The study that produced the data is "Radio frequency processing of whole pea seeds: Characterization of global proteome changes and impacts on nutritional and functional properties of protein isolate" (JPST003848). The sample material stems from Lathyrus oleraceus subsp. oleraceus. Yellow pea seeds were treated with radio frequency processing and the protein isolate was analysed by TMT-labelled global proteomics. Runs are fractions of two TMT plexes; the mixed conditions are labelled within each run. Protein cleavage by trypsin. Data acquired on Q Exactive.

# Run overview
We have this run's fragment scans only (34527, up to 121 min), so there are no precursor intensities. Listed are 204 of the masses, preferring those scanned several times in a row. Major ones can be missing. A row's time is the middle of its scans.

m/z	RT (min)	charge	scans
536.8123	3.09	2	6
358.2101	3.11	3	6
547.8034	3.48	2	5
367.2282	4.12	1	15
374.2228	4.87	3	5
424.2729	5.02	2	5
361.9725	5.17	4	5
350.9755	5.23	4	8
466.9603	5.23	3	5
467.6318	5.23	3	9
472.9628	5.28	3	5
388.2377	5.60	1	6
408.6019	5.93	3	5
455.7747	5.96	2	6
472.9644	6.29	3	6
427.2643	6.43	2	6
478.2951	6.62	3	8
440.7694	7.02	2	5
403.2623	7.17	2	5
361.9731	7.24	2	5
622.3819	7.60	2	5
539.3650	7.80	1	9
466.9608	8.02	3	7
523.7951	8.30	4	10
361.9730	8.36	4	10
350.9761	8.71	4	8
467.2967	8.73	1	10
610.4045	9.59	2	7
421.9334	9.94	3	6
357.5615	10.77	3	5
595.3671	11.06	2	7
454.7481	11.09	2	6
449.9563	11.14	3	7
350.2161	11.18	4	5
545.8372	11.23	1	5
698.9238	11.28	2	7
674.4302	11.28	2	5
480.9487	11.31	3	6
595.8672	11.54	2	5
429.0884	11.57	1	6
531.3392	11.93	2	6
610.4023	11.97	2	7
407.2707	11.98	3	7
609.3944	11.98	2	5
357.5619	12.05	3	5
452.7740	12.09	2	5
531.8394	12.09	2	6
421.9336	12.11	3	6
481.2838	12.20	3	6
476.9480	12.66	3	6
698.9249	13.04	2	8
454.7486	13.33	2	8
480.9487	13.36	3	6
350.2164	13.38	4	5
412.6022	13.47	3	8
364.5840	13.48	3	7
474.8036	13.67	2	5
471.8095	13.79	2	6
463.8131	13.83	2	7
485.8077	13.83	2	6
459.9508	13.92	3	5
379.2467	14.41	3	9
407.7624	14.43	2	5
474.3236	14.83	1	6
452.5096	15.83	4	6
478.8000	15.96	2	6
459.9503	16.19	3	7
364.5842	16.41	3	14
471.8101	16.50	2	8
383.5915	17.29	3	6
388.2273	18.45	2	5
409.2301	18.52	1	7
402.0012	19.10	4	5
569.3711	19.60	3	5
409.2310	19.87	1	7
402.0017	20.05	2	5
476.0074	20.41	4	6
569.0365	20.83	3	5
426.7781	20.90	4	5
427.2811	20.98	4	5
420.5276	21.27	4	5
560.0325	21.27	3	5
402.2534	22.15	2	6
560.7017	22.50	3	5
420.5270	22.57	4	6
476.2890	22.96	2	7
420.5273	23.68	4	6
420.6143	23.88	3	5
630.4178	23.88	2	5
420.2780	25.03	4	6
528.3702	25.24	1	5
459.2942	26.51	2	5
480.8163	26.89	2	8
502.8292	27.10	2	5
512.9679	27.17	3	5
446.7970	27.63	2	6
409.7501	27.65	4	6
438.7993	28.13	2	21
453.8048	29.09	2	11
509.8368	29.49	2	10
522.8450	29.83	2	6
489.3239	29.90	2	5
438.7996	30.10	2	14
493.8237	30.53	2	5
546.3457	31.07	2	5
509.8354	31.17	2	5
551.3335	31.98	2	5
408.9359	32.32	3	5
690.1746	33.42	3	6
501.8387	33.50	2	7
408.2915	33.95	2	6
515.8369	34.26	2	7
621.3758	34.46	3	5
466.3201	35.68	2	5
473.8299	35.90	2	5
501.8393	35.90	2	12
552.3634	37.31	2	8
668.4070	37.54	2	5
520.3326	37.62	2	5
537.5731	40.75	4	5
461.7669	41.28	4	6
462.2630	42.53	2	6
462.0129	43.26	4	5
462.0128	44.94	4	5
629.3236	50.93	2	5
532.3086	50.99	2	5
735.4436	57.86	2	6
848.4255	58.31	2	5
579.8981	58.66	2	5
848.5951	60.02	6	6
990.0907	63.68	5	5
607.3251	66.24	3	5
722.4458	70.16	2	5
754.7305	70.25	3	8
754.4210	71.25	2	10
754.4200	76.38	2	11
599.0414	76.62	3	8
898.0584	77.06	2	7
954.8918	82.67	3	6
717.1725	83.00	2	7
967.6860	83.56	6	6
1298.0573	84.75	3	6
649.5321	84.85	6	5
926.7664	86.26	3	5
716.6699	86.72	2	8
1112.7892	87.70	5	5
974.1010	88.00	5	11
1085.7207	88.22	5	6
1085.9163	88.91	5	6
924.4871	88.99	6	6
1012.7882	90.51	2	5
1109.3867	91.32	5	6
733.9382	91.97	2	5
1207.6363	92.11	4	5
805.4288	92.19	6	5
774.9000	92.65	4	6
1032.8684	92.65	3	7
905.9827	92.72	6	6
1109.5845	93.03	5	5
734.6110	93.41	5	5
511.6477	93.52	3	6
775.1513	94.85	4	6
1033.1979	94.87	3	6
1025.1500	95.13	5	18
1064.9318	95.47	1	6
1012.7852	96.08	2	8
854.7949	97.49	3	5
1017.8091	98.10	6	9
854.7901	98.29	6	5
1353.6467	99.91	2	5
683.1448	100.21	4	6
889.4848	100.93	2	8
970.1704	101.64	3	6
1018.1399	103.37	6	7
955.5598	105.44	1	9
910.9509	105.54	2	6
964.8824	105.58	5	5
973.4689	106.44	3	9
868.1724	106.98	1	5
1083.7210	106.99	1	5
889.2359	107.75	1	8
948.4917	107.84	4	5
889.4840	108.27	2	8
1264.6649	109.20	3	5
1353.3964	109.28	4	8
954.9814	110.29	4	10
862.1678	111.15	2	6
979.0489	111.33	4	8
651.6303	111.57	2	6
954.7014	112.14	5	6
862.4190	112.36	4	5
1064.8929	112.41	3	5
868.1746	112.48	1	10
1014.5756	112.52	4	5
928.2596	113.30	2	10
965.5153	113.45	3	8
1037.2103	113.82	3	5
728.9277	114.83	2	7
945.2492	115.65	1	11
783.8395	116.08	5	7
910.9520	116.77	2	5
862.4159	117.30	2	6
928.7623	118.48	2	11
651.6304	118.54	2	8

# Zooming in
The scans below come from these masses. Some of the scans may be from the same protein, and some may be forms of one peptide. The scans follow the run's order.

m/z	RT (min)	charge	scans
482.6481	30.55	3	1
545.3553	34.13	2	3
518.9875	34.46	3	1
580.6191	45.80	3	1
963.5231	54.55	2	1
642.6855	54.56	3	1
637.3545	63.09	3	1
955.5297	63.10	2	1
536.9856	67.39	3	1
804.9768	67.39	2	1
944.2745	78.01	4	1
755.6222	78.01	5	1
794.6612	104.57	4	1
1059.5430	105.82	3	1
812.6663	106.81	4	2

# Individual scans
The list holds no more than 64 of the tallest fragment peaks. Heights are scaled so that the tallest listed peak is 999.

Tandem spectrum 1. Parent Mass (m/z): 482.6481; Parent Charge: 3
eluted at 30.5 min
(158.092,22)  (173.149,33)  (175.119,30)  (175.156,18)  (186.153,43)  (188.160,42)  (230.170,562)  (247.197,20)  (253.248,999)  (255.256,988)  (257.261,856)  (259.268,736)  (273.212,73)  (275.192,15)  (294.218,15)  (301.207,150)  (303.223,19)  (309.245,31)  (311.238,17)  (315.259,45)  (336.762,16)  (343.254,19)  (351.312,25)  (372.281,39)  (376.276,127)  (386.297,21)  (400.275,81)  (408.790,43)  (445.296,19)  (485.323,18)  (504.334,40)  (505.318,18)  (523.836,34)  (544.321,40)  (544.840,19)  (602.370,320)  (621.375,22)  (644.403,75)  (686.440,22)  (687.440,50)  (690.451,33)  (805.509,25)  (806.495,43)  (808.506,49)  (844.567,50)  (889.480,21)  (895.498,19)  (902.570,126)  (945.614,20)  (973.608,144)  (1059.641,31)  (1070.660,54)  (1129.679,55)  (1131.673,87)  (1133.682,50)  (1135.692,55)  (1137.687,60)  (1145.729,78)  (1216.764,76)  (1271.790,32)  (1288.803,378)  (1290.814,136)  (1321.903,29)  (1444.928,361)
Best hit: (tmt)-AVSK(tmt)PEK(tmt)
Posterior probability: 0.75
Alternatives: n/a
Peak assignments: 376.276 y1; 505.318 y2; 602.370 y3; 523.836 y5^2; 1145.729 y6; 301.207 b1; 400.275 b2; 844.567 b4; 1070.660 b6; 273.212 a1; 372.281 a2; 230.170 cleaved tag

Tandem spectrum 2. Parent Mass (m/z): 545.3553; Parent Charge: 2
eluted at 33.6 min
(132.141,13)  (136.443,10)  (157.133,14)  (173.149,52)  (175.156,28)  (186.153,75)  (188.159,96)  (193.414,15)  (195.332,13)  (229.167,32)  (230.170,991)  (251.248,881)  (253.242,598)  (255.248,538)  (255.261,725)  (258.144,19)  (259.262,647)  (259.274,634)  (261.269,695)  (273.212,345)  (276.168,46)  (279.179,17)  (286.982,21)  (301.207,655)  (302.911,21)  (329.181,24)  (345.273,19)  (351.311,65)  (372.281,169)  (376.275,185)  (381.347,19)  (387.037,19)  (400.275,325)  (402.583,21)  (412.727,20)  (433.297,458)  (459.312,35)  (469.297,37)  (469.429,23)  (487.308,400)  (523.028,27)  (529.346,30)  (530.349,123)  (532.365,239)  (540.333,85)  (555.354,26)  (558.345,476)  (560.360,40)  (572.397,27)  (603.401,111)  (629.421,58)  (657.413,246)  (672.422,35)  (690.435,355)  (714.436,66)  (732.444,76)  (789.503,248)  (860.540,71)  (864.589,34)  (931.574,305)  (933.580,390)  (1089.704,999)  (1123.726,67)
Best hit: (tmt)-AVSAVGK(tmt)
Posterior probability: 0.99
Alternatives: n/a
Peak assignments: 376.275 y1; 433.297 y2; 532.365 y3; 603.401 y4; 690.435 y5; 789.503 y6; 301.207 b1; 400.275 b2; 487.308 b3; 558.345 b4; 657.413 b5; 714.436 b6; 672.422 y5-18; 469.297 b3-18; 540.333 b4-18; 273.212 a1; 372.281 a2; 459.312 a3; 530.349 a4; 629.421 a5; 1089.704 prec; 258.144 internal-VSA; 230.170 cleaved tag

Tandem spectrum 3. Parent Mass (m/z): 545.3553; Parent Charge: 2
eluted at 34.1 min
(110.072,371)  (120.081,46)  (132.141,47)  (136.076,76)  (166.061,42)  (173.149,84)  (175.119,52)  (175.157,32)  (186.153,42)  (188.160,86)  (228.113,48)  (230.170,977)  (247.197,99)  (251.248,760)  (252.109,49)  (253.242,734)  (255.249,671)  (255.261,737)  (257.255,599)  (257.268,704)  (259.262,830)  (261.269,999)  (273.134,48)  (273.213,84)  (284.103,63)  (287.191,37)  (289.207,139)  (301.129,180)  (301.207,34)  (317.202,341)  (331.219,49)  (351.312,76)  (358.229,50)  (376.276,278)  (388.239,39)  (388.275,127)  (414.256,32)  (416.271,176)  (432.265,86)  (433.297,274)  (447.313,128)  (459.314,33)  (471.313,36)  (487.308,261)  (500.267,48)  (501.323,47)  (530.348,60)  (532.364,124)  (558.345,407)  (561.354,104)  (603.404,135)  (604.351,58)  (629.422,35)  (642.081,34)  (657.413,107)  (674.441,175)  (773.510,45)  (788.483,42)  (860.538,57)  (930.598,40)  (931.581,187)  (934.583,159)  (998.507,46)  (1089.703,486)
Best hit: (tmt)-SVAAVGK(tmt)
Posterior probability: 0.99
Alternatives: n/a
Peak assignments: 376.276 y1; 433.297 y2; 532.364 y3; 603.404 y4; 674.441 y5; 773.510 y6; 317.202 b1; 416.271 b2; 487.308 b3; 558.345 b4; 657.413 b5; 289.207 a1; 388.275 a2; 459.314 a3; 530.348 a4; 629.422 a5; 1089.703 prec; 230.170 cleaved tag

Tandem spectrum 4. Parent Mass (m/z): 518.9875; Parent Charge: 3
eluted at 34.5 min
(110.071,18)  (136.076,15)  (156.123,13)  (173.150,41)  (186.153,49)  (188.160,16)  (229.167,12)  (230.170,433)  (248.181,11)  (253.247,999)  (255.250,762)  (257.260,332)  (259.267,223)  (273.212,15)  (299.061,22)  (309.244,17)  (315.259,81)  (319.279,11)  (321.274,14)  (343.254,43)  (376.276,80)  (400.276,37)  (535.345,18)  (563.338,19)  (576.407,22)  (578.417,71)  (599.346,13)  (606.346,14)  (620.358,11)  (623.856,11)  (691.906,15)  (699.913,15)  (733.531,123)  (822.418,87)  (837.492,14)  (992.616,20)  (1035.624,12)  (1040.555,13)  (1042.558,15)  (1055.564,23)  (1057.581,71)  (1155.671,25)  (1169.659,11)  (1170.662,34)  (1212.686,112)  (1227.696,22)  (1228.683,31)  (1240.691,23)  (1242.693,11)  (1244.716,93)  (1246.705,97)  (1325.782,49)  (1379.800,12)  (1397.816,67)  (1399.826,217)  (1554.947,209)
Best hit: (tmt)-IGYGSDK(tmt)K(tmt)
Posterior probability: 0.90
Alternatives: n/a
Peak assignments: 376.276 y1; 733.531 y2; 992.616 y5; 1155.671 y6; 1212.686 y7; 343.254 b1; 400.276 b2; 563.338 b3; 620.358 b4; 822.418 b6; 315.259 a1; 535.345 a3; 1554.947 prec; 136.076 Y immonium; 230.170 cleaved tag

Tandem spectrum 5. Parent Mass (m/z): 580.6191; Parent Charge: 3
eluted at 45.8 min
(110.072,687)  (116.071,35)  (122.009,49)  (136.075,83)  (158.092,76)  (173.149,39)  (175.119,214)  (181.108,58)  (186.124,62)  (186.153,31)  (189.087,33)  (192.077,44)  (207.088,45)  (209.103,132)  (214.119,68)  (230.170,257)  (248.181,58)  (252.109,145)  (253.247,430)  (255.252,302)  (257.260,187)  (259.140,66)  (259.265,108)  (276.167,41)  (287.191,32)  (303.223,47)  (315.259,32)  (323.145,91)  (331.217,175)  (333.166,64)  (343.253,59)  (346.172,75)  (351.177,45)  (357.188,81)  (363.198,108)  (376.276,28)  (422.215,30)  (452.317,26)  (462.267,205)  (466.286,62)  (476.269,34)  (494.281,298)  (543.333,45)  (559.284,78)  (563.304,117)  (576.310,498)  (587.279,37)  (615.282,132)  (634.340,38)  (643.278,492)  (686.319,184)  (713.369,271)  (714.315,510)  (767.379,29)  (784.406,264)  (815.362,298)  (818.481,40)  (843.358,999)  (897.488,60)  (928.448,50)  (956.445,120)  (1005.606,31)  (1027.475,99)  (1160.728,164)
Best hit: [+229.1629]-TYC[+45.9877]AEIAHNVSTR
Posterior probability: 0.90
Alternatives: n/a
Peak assignments: 175.119 y1; 276.167 y2; 363.198 y3; 462.267 y4; 576.310 y5; 713.369 y6; 357.188 y6^2; 784.406 y7; 897.488 y8; 331.217 b1; 494.281 b2; 643.278 b3; 714.315 b4; 843.358 b5; 956.445 b6; 1027.475 b7; 158.092 y1-17; 259.140 y2-17; 346.172 y3-17; 559.284 y5-17; 767.379 y7-17; 476.269 b2-18; 303.223 a1; 466.286 a2; 615.282 a3; 686.319 a4; 815.362 a5; 928.448 a6; 181.108 internal-AH-28; 186.124 internal-NV-28; 189.087 internal-ST; 209.103 internal-AH; 214.119 internal-NV; 252.109 internal-HN; 323.145 internal-AHN; 351.177 internal-HNV; 422.215 internal-AHNV; 110.072 H immonium; 136.075 Y immonium; 230.170 cleaved tag

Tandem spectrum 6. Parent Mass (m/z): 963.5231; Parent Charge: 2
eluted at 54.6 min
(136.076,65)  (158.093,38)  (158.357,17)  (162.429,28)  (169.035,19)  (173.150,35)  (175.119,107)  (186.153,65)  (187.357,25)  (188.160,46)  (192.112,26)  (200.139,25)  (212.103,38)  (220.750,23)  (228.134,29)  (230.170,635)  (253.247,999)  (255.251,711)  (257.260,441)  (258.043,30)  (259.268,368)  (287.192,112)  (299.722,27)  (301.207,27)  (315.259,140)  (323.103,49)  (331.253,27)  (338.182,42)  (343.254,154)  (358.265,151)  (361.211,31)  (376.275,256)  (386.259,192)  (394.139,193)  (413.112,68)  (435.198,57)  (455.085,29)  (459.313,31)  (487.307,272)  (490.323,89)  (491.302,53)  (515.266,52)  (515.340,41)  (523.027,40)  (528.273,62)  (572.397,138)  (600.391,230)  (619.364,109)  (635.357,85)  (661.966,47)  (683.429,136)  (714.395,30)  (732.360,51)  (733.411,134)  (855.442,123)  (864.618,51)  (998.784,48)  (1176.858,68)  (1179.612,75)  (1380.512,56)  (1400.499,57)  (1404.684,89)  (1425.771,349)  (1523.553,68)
Best hit: (tmt)-GVTLM(ox)PNIGYGSDK(tmt)
Posterior probability: 0.99
Alternatives: n/a
Peak assignments: 376.275 y1; 491.302 y2; 635.357 y4; 855.442 y6; 1179.612 y9; 287.192 b1; 386.259 b2; 487.307 b3; 600.391 b4; 683.429 b5-64; 358.265 a2; 459.313 a3; 572.397 a4; 136.076 Y immonium; 230.170 cleaved tag

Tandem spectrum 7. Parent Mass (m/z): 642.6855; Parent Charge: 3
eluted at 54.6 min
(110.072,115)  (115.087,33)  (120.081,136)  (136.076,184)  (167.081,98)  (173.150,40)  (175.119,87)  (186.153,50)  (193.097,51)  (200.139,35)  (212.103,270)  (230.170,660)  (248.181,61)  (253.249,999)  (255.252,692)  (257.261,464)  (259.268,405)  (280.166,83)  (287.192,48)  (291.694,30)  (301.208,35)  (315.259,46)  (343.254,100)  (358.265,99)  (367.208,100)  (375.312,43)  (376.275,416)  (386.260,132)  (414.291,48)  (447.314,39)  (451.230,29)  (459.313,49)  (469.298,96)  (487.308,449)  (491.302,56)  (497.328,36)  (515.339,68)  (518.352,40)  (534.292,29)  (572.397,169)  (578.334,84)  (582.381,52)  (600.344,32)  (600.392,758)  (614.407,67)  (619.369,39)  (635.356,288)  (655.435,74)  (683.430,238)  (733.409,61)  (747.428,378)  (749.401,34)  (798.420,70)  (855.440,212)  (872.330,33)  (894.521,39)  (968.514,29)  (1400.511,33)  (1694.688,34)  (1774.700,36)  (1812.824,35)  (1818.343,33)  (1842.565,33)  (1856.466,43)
The same neutral mass as scan 6, at another charge and at about the same time. Recurring here: that scan's b1, b2, b3, b4, y1, y2, y4 and y6.
Best hit: (tmt)-GVTLM(ox)PNIGYGSDK(tmt)
Posterior probability: 0.99
Alternatives: n/a
Peak assignments: 376.275 y1; 491.302 y2; 578.334 y3; 635.356 y4; 798.420 y5; 855.440 y6; 287.192 b1; 386.260 b2; 487.308 b3; 600.392 b4; 747.428 b5; 469.298 b3-18; 582.381 b4-18; 683.430 b5-64; 894.521 b7-64; 358.265 a2; 459.313 a3; 572.397 a4; 136.076 Y immonium; 230.170 cleaved tag

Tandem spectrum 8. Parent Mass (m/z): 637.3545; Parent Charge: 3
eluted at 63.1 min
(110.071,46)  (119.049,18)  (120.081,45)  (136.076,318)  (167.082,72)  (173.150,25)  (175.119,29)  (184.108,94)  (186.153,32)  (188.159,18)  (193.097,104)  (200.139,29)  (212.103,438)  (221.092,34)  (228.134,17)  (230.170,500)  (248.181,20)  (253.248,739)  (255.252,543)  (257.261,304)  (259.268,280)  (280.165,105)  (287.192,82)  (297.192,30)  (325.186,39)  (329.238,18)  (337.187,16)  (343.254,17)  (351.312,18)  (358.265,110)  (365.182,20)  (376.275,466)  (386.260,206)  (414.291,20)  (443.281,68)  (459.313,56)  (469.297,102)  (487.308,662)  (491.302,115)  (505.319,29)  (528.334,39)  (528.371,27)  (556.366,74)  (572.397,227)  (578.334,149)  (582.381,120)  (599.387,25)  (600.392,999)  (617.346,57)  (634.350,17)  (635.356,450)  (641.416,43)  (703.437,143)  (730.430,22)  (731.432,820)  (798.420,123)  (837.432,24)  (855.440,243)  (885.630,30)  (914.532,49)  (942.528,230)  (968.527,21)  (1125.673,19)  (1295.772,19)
Against scan 6, this peptide measures about 15.99 Da lighter. Shared peaks include scan 6's b1, b2, b3, b4, y1, y2, y4 and y6.
Best hit: (tmt)-GVTLMPNIGYGSDK(tmt)
Posterior probability: 0.99
Alternatives: n/a
Peak assignments: 376.275 y1; 491.302 y2; 578.334 y3; 635.356 y4; 798.420 y5; 855.440 y6; 968.527 y7; 287.192 b1; 386.260 b2; 487.308 b3; 600.392 b4; 731.432 b5; 942.528 b7; 617.346 y4-18; 837.432 y6-18; 469.297 b3-18; 582.381 b4-18; 358.265 a2; 459.313 a3; 572.397 a4; 703.437 a5; 914.532 a7; 184.108 internal-PN-28; 193.097 internal-GY-28; 200.139 internal-NI-28; 212.103 internal-PN; 221.092 internal-GY; 228.134 internal-NI; 325.186 internal-PNI; 136.076 Y immonium; 230.170 cleaved tag

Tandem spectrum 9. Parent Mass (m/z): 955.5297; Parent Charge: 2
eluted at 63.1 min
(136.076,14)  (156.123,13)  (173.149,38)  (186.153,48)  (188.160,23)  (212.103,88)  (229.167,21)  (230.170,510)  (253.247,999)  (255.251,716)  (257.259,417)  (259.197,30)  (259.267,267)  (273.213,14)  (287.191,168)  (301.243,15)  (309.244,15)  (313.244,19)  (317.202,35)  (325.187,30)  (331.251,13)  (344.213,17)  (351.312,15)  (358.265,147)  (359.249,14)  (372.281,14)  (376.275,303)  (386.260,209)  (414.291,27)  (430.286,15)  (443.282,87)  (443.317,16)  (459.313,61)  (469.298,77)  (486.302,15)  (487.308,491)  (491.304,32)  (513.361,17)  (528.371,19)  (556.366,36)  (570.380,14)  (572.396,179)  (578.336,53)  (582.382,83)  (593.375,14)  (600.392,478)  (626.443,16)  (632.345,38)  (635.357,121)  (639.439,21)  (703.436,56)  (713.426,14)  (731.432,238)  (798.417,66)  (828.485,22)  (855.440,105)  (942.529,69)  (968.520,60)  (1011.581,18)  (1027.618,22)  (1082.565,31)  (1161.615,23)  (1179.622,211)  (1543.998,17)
Same neutral mass as scan 8, at another charge and at about the same time. Recurring here: that scan's b7, y1, y2, y3, y4, y5, y6 and y7.
Best hit: (tmt)-GVTLMPNIGYGSDK(tmt)
Posterior probability: 0.99
Alternatives: n/a
Peak assignments: 376.275 y1; 491.304 y2; 578.336 y3; 635.357 y4; 798.417 y5; 855.440 y6; 968.520 y7; 1082.565 y8; 1179.622 y9; 287.191 b1; 386.260 b2; 487.308 b3; 600.392 b4; 731.432 b5; 828.485 b6; 942.529 b7; 359.249 y1-17; 1161.615 y9-18; 469.298 b3-18; 582.382 b4-18; 713.426 b5-18; 259.197 a1; 358.265 a2; 459.313 a3; 572.396 a4; 703.436 a5; 212.103 internal-PN; 325.187 internal-PNI; 136.076 Y immonium; 230.170 cleaved tag

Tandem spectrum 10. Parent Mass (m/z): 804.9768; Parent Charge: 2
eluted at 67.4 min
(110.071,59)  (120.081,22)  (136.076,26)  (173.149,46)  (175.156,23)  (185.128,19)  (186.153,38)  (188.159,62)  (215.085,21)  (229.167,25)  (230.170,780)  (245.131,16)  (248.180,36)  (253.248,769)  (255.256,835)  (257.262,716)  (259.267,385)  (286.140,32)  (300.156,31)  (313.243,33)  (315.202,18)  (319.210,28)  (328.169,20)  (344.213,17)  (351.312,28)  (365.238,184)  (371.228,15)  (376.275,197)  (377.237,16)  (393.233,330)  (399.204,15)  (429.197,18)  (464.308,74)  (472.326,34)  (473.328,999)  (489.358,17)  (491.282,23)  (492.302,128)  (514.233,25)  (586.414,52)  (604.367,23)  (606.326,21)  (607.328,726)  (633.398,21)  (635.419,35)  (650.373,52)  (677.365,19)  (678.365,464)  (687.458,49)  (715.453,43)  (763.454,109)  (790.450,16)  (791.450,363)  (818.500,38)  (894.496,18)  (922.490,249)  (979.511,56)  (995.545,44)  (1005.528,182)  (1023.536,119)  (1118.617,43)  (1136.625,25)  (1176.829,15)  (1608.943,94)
Best hit: (tmt)-YVDAIMTIPK(tmt)
Posterior probability: 0.99
Alternatives: n/a
Peak assignments: 376.275 y1; 473.328 y2; 586.414 y3; 687.458 y4; 818.500 y5; 393.233 b1; 492.302 b2; 607.328 b3; 678.365 b4; 791.450 b5; 922.490 b6; 1023.536 b7; 1136.625 b8; 1005.528 b7-18; 1118.617 b8-18; 365.238 a1; 464.308 a2; 650.373 a4; 763.454 a5; 894.496 a6; 995.545 a7; 1608.943 prec; 185.128 internal-AI; 245.131 internal-IM; 286.140 internal-VDA; 300.156 internal-DAI; 136.076 Y immonium; 230.170 cleaved tag

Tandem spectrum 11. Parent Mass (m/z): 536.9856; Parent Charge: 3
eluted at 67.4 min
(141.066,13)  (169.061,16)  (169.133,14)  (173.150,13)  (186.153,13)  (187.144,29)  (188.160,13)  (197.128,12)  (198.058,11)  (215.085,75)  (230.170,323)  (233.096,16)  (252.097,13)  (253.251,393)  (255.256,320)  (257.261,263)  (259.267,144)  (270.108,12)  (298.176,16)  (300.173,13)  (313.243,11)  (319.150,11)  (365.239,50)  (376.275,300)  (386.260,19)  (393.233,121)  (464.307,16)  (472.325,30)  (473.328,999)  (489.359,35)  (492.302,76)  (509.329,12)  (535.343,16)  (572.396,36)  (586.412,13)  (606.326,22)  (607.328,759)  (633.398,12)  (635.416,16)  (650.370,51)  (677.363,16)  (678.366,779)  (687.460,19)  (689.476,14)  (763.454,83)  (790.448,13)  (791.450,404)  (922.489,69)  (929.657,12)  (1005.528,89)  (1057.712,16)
The same neutral mass as scan 10, in a different charge state and at about the same time. The peaks in common include scan 10's b3, b4, b5, b6, y1, y2, y3 and y4.
Best hit: (tmt)-YVDAIMTIPK(tmt)
Posterior probability: 0.99
Alternatives: n/a
Peak assignments: 376.275 y1; 473.328 y2; 586.412 y3; 687.460 y4; 393.233 b1; 492.302 b2; 607.328 b3; 678.366 b4; 791.450 b5; 922.489 b6; 1005.528 b7-18; 365.239 a1; 464.307 a2; 650.370 a4; 763.454 a5; 215.085 internal-MT-18; 233.096 internal-MT; 230.170 cleaved tag

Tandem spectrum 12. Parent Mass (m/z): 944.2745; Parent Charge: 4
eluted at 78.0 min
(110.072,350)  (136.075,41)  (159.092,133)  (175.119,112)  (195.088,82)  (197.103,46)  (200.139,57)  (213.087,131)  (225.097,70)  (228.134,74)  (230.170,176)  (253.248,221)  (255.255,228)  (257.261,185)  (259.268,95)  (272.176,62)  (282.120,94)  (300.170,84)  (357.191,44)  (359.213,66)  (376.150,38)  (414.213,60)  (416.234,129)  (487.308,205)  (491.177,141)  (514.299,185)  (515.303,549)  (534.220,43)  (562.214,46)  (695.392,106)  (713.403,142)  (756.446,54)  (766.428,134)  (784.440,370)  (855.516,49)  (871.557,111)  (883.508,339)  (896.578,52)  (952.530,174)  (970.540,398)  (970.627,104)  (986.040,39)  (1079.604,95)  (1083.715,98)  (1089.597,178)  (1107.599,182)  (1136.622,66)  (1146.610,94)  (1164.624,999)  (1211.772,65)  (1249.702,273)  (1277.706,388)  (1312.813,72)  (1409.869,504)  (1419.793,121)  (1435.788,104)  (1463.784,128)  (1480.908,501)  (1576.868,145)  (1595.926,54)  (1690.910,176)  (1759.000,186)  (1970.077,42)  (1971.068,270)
Best hit: (tmt)-EGVPTAVSHGLWLNIPDYDAPTQLVK(tmt)PLER
Posterior probability: 0.99
Alternatives: n/a
Peak assignments: 175.119 y1; 514.299 y4; 871.557 y5; 970.627 y6; 1083.715 y7; 1211.772 y8; 1312.813 y9; 1409.869 y10; 1480.908 y11; 1595.926 y12; 1759.000 y13; 1971.068 y15; 986.040 y15^2; 695.392 y16^3; 359.213 b1; 416.234 b2; 515.303 b3; 713.403 b5; 784.440 b6; 883.508 b7; 970.540 b8; 1107.599 b9; 1164.624 b10; 1277.706 b11; 1463.784 b12; 1576.868 b13; 1690.910 b14; 766.428 b6-18; 952.530 b8-18; 1089.597 b9-18; 1146.610 b10-18; 487.308 a3; 756.446 a6; 855.516 a7; 1079.604 a9; 1136.622 a10; 1249.702 a11; 1435.788 a12; 195.088 internal-HG; 197.103 internal-SH-28; 200.139 internal-LN-28; 213.087 internal-PD; 225.097 internal-SH; 228.134 internal-LN; 272.176 internal-LW-28; 282.120 internal-SHG; 300.170 internal-LW; 357.191 internal-GLW; 376.150 internal-PDY; 414.213 internal-WLN; 491.177 internal-PDYD; 562.214 internal-PDYDA; 896.578 internal-PTQLVK(tmt); 110.072 H immonium; 136.075 Y immonium; 159.092 W immonium; 230.170 cleaved tag

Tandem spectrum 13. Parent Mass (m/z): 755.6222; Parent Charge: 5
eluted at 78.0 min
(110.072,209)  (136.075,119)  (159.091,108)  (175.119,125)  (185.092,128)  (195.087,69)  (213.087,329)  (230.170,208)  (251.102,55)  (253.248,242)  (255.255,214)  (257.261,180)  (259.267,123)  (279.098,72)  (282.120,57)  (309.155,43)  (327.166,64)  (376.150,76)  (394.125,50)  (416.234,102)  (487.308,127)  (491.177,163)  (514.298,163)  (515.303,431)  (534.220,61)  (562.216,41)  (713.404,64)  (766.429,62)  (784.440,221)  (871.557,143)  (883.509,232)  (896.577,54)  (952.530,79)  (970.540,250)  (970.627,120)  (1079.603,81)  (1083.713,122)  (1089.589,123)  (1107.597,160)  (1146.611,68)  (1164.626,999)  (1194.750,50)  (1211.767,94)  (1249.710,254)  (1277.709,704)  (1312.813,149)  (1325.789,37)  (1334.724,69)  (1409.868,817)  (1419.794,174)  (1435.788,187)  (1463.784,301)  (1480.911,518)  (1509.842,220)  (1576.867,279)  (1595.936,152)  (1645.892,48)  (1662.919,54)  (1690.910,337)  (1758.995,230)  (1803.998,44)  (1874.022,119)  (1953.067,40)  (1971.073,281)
The same neutral mass as scan 12, in a different charge state and at about the same time. Recurring here: that scan's y7, y8, y9, y10, y11, y12, y13 and y15.
Best hit: (tmt)-EGVPTAVSHGLWLNIPDYDAPTQLVK(tmt)PLER
Posterior probability: 0.99
Alternatives: n/a
Peak assignments: 175.119 y1; 514.298 y4; 871.557 y5; 970.627 y6; 1083.713 y7; 1211.767 y8; 1312.813 y9; 1409.868 y10; 1480.911 y11; 1595.936 y12; 1758.995 y13; 1874.022 y14; 1971.073 y15; 416.234 b2; 515.303 b3; 713.404 b5; 784.440 b6; 883.509 b7; 970.540 b8; 1107.597 b9; 1164.626 b10; 1277.709 b11; 1463.784 b12; 1576.867 b13; 1690.910 b14; 1803.998 b15; 1194.750 y8-17; 1953.067 y15-18; 766.429 b6-18; 952.530 b8-18; 1089.589 b9-18; 1146.611 b10-18; 487.308 a3; 1079.603 a9; 1249.710 a11; 1435.788 a12; 1662.919 a14; 185.092 internal-PD-28; 195.087 internal-HG; 213.087 internal-PD; 251.102 internal-DY-28; 279.098 internal-DY; 282.120 internal-SHG; 309.155 internal-PTQ-18; 327.166 internal-PTQ; 376.150 internal-PDY; 394.125 internal-DYD; 491.177 internal-PDYD; 562.216 internal-PDYDA; 896.577 internal-PTQLVK(tmt); 110.072 H immonium; 136.075 Y immonium; 159.091 W immonium; 230.170 cleaved tag

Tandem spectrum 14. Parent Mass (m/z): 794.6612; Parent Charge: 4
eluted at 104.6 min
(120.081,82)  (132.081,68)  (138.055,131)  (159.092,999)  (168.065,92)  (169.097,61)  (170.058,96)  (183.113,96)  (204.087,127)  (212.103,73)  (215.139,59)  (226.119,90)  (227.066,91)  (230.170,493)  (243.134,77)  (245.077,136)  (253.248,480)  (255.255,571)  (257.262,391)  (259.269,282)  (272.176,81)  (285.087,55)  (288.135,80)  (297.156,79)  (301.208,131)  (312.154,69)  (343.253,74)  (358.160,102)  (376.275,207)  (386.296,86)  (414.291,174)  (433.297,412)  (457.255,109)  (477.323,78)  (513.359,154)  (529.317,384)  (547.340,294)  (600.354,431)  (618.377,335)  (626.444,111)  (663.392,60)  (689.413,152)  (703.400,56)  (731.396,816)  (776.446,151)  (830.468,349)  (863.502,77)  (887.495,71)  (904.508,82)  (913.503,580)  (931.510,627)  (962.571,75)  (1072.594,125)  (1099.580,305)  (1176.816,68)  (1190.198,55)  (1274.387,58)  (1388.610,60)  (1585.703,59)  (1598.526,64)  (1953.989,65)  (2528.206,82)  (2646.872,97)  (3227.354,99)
Best hit: (tmt)-LADAMVTWIESWDELNPAGASAANGK(tmt)
Posterior probability: 0.99
Alternatives: n/a
Peak assignments: 376.275 y1; 433.297 y2; 547.340 y3; 618.377 y4; 689.413 y5; 776.446 y6; 904.508 y8; 1072.594 y10; 343.253 b1; 414.291 b2; 529.317 b3; 600.354 b4; 731.396 b5; 830.468 b6; 931.510 b7; 913.503 b7-18; 1099.580 b8-18; 386.296 a2; 703.400 a5; 169.097 internal-PA; 212.103 internal-NP; 215.139 internal-IE-28; 226.119 internal-PAG; 227.066 internal-DE-18; 243.134 internal-IE; 245.077 internal-DE; 288.135 internal-TW; 297.156 internal-PAGA; 358.160 internal-DEL; 159.092 W immonium; 230.170 cleaved tag

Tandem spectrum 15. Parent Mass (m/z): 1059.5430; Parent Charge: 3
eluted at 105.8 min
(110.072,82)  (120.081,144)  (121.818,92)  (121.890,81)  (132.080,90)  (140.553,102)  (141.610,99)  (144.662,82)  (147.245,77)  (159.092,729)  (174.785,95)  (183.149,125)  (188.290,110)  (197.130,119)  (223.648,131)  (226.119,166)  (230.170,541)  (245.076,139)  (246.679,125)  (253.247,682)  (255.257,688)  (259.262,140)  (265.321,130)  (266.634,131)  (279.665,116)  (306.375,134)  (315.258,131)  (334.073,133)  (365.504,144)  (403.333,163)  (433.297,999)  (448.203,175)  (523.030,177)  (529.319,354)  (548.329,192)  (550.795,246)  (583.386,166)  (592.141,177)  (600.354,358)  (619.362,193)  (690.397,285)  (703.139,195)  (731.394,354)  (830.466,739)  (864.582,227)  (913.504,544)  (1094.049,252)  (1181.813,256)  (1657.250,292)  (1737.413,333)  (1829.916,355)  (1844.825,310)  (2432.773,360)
Against scan 14, the neutral mass is about 0.99 Da heavier. Recurring here: scan 14's b3, b4, b5, b6 and y2. Moved by the same mass: that scan's y3 to 548.329, y4 to 619.362, y5 to 690.397.
Best hit: (tmt)-LADAMVTWIESWDELNPAGASAAN(deam)GK(tmt)
Posterior probability: 0.90
Alternatives: n/a
Peak assignments: 433.297 y2; 548.329 y3; 619.362 y4; 690.397 y5; 529.319 b3; 600.354 b4; 731.394 b5; 830.466 b6; 913.504 b7-18; 315.258 a1; 226.119 internal-PAG; 159.092 W immonium; 230.170 cleaved tag

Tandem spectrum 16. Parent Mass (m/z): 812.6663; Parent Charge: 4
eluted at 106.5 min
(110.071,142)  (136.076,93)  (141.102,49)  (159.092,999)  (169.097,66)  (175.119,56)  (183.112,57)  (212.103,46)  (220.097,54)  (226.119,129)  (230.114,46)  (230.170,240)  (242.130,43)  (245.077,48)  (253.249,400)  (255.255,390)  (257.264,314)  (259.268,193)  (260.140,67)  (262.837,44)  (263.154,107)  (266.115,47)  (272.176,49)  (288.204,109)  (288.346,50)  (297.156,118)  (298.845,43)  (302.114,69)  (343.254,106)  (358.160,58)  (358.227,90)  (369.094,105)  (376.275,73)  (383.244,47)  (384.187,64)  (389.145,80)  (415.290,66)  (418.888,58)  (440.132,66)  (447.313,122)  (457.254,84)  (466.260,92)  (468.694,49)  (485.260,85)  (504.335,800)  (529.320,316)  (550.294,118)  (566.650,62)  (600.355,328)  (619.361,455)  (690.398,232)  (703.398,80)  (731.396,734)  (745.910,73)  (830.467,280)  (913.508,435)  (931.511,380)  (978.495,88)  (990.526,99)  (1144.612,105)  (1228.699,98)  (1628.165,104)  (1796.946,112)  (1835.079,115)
Compared with scan 15, the neutral mass is about 71.03 Da heavier. The peaks in common include scan 15's b3, b4, b5 and b6. Moved by the same mass: that scan's y2 to 504.335 (y3 here), y3 to 619.361 (y4 here), y4 to 690.398 (y5 here).
Best hit: (tmt)-LADAMVTWIESWDELNPAGASAAN(deam)GK(tmt)A
Posterior probability: 0.90
Alternatives: n/a
Peak assignments: 447.313 y2; 504.335 y3; 619.361 y4; 690.398 y5; 1144.612 y11; 343.254 b1; 529.320 b3; 600.355 b4; 731.396 b5; 830.467 b6; 931.511 b7; 913.508 b7-18; 703.398 a5; 141.102 internal-PA-28; 169.097 internal-PA; 212.103 internal-NP; 226.119 internal-PAG; 230.114 internal-ASA; 245.077 internal-DE; 297.156 internal-PAGA; 302.114 internal-WD; 358.160 internal-DEL; 384.187 internal-PAGAS; 389.145 internal-SWD; 415.290 internal-GK(tmt); 159.092 W immonium; 230.170 cleaved tag

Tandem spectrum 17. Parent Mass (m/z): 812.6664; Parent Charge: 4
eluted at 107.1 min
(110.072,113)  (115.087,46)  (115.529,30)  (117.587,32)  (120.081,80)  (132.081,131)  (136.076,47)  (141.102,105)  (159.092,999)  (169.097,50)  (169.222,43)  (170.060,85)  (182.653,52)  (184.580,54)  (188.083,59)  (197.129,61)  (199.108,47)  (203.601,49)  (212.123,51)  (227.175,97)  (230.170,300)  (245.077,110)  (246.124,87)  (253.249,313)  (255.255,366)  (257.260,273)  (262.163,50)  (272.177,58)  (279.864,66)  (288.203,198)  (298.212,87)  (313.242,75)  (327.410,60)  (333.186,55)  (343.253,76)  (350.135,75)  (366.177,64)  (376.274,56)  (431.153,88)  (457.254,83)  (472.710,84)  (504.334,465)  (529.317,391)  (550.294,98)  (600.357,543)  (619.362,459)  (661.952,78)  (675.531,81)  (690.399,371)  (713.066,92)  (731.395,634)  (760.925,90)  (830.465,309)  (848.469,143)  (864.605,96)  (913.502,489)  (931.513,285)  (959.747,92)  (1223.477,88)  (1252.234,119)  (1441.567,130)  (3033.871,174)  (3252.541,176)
Same precursor as scan 16. Recurring here: scan 16's b3, b4, b5, b6, b7, y3, y4 and y5.
Best hit: (tmt)-LADAMVTWIESWDELNPAGASAAN(deam)GK(tmt)A
Posterior probability: 0.90
Alternatives: n/a
Peak assignments: 504.334 y3; 619.362 y4; 690.399 y5; 848.469 y7; 343.253 b1; 529.317 b3; 600.357 b4; 731.395 b5; 830.465 b6; 931.513 b7; 913.502 b7-18; 141.102 internal-PA-28; 169.097 internal-PA; 245.077 internal-DE; 159.092 W immonium; 230.170 cleaved tag

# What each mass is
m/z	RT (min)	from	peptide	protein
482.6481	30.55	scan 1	(tmt)-AVSK(tmt)PEK(tmt) (uncertain)	HMG box domain-containing protein (A0A9D4Y281), if the peptide is right
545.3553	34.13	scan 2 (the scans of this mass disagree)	(tmt)-AVSAVGK(tmt)	HMG box domain-containing protein (A0A9D4Y281)
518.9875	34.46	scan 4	(tmt)-IGYGSDK(tmt)K(tmt)	60S ribosomal protein L32-1 (A0A9D4XZ51)
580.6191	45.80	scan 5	[+229.1629]-TYC[+45.9877]AEIAHNVSTR	60S ribosomal protein L32-1 (A0A9D4XZ51)
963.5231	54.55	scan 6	(tmt)-GVTLM(ox)PNIGYGSDK(tmt)	60S ribosomal protein L32-1 (A0A9D4XZ51)
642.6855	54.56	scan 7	(tmt)-GVTLM(ox)PNIGYGSDK(tmt)	60S ribosomal protein L32-1 (A0A9D4XZ51)
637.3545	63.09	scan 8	(tmt)-GVTLMPNIGYGSDK(tmt)	60S ribosomal protein L32-1 (A0A9D4XZ51)
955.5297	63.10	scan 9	(tmt)-GVTLMPNIGYGSDK(tmt)	60S ribosomal protein L32-1 (A0A9D4XZ51)
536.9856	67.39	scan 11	(tmt)-YVDAIMTIPK(tmt)	UDP-arabinopyranose mutase (A0A9D4Y4X1)
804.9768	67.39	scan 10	(tmt)-YVDAIMTIPK(tmt)	UDP-arabinopyranose mutase (A0A9D4Y4X1)
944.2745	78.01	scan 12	(tmt)-EGVPTAVSHGLWLNIPDYDAPTQLVK(tmt)PLER	UDP-arabinopyranose mutase (A0A9D4Y4X1)
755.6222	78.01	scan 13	(tmt)-EGVPTAVSHGLWLNIPDYDAPTQLVK(tmt)PLER	UDP-arabinopyranose mutase (A0A9D4Y4X1)
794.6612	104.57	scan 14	(tmt)-LADAMVTWIESWDELNPAGASAANGK(tmt)	UDP-arabinopyranose mutase (A0A9D4Y4X1)
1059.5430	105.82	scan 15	(tmt)-LADAMVTWIESWDELNPAGASAAN(deam)GK(tmt)	UDP-arabinopyranose mutase (A0A9D4Y4X1)
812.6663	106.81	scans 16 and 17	(tmt)-LADAMVTWIESWDELNPAGASAAN(deam)GK(tmt)A	UDP-arabinopyranose mutase (A0A9D4Y4X1)

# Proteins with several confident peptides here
- Scans 2 and 3: 2 peptides of HMG box domain-containing protein (KIW84_034208, A0A9D4Y281) or of its close relatives. Scan 1 may belong here too.
- Scans 4, 5, 6, 7, 8 and 9: 3 peptides of 60S ribosomal protein L32-1 (KIW84_034707, A0A9D4XZ51). These scans cover residues 185-199 and 228-240 of its 269 residues.
- Scans 10, 11, 12, 13, 14, 15, 16 and 17: 4 peptides of UDP-arabinopyranose mutase (KIW84_036192, A0A9D4Y4X1). These scans cover residues 156-185, 189-198 and 327-353 of its 353 residues.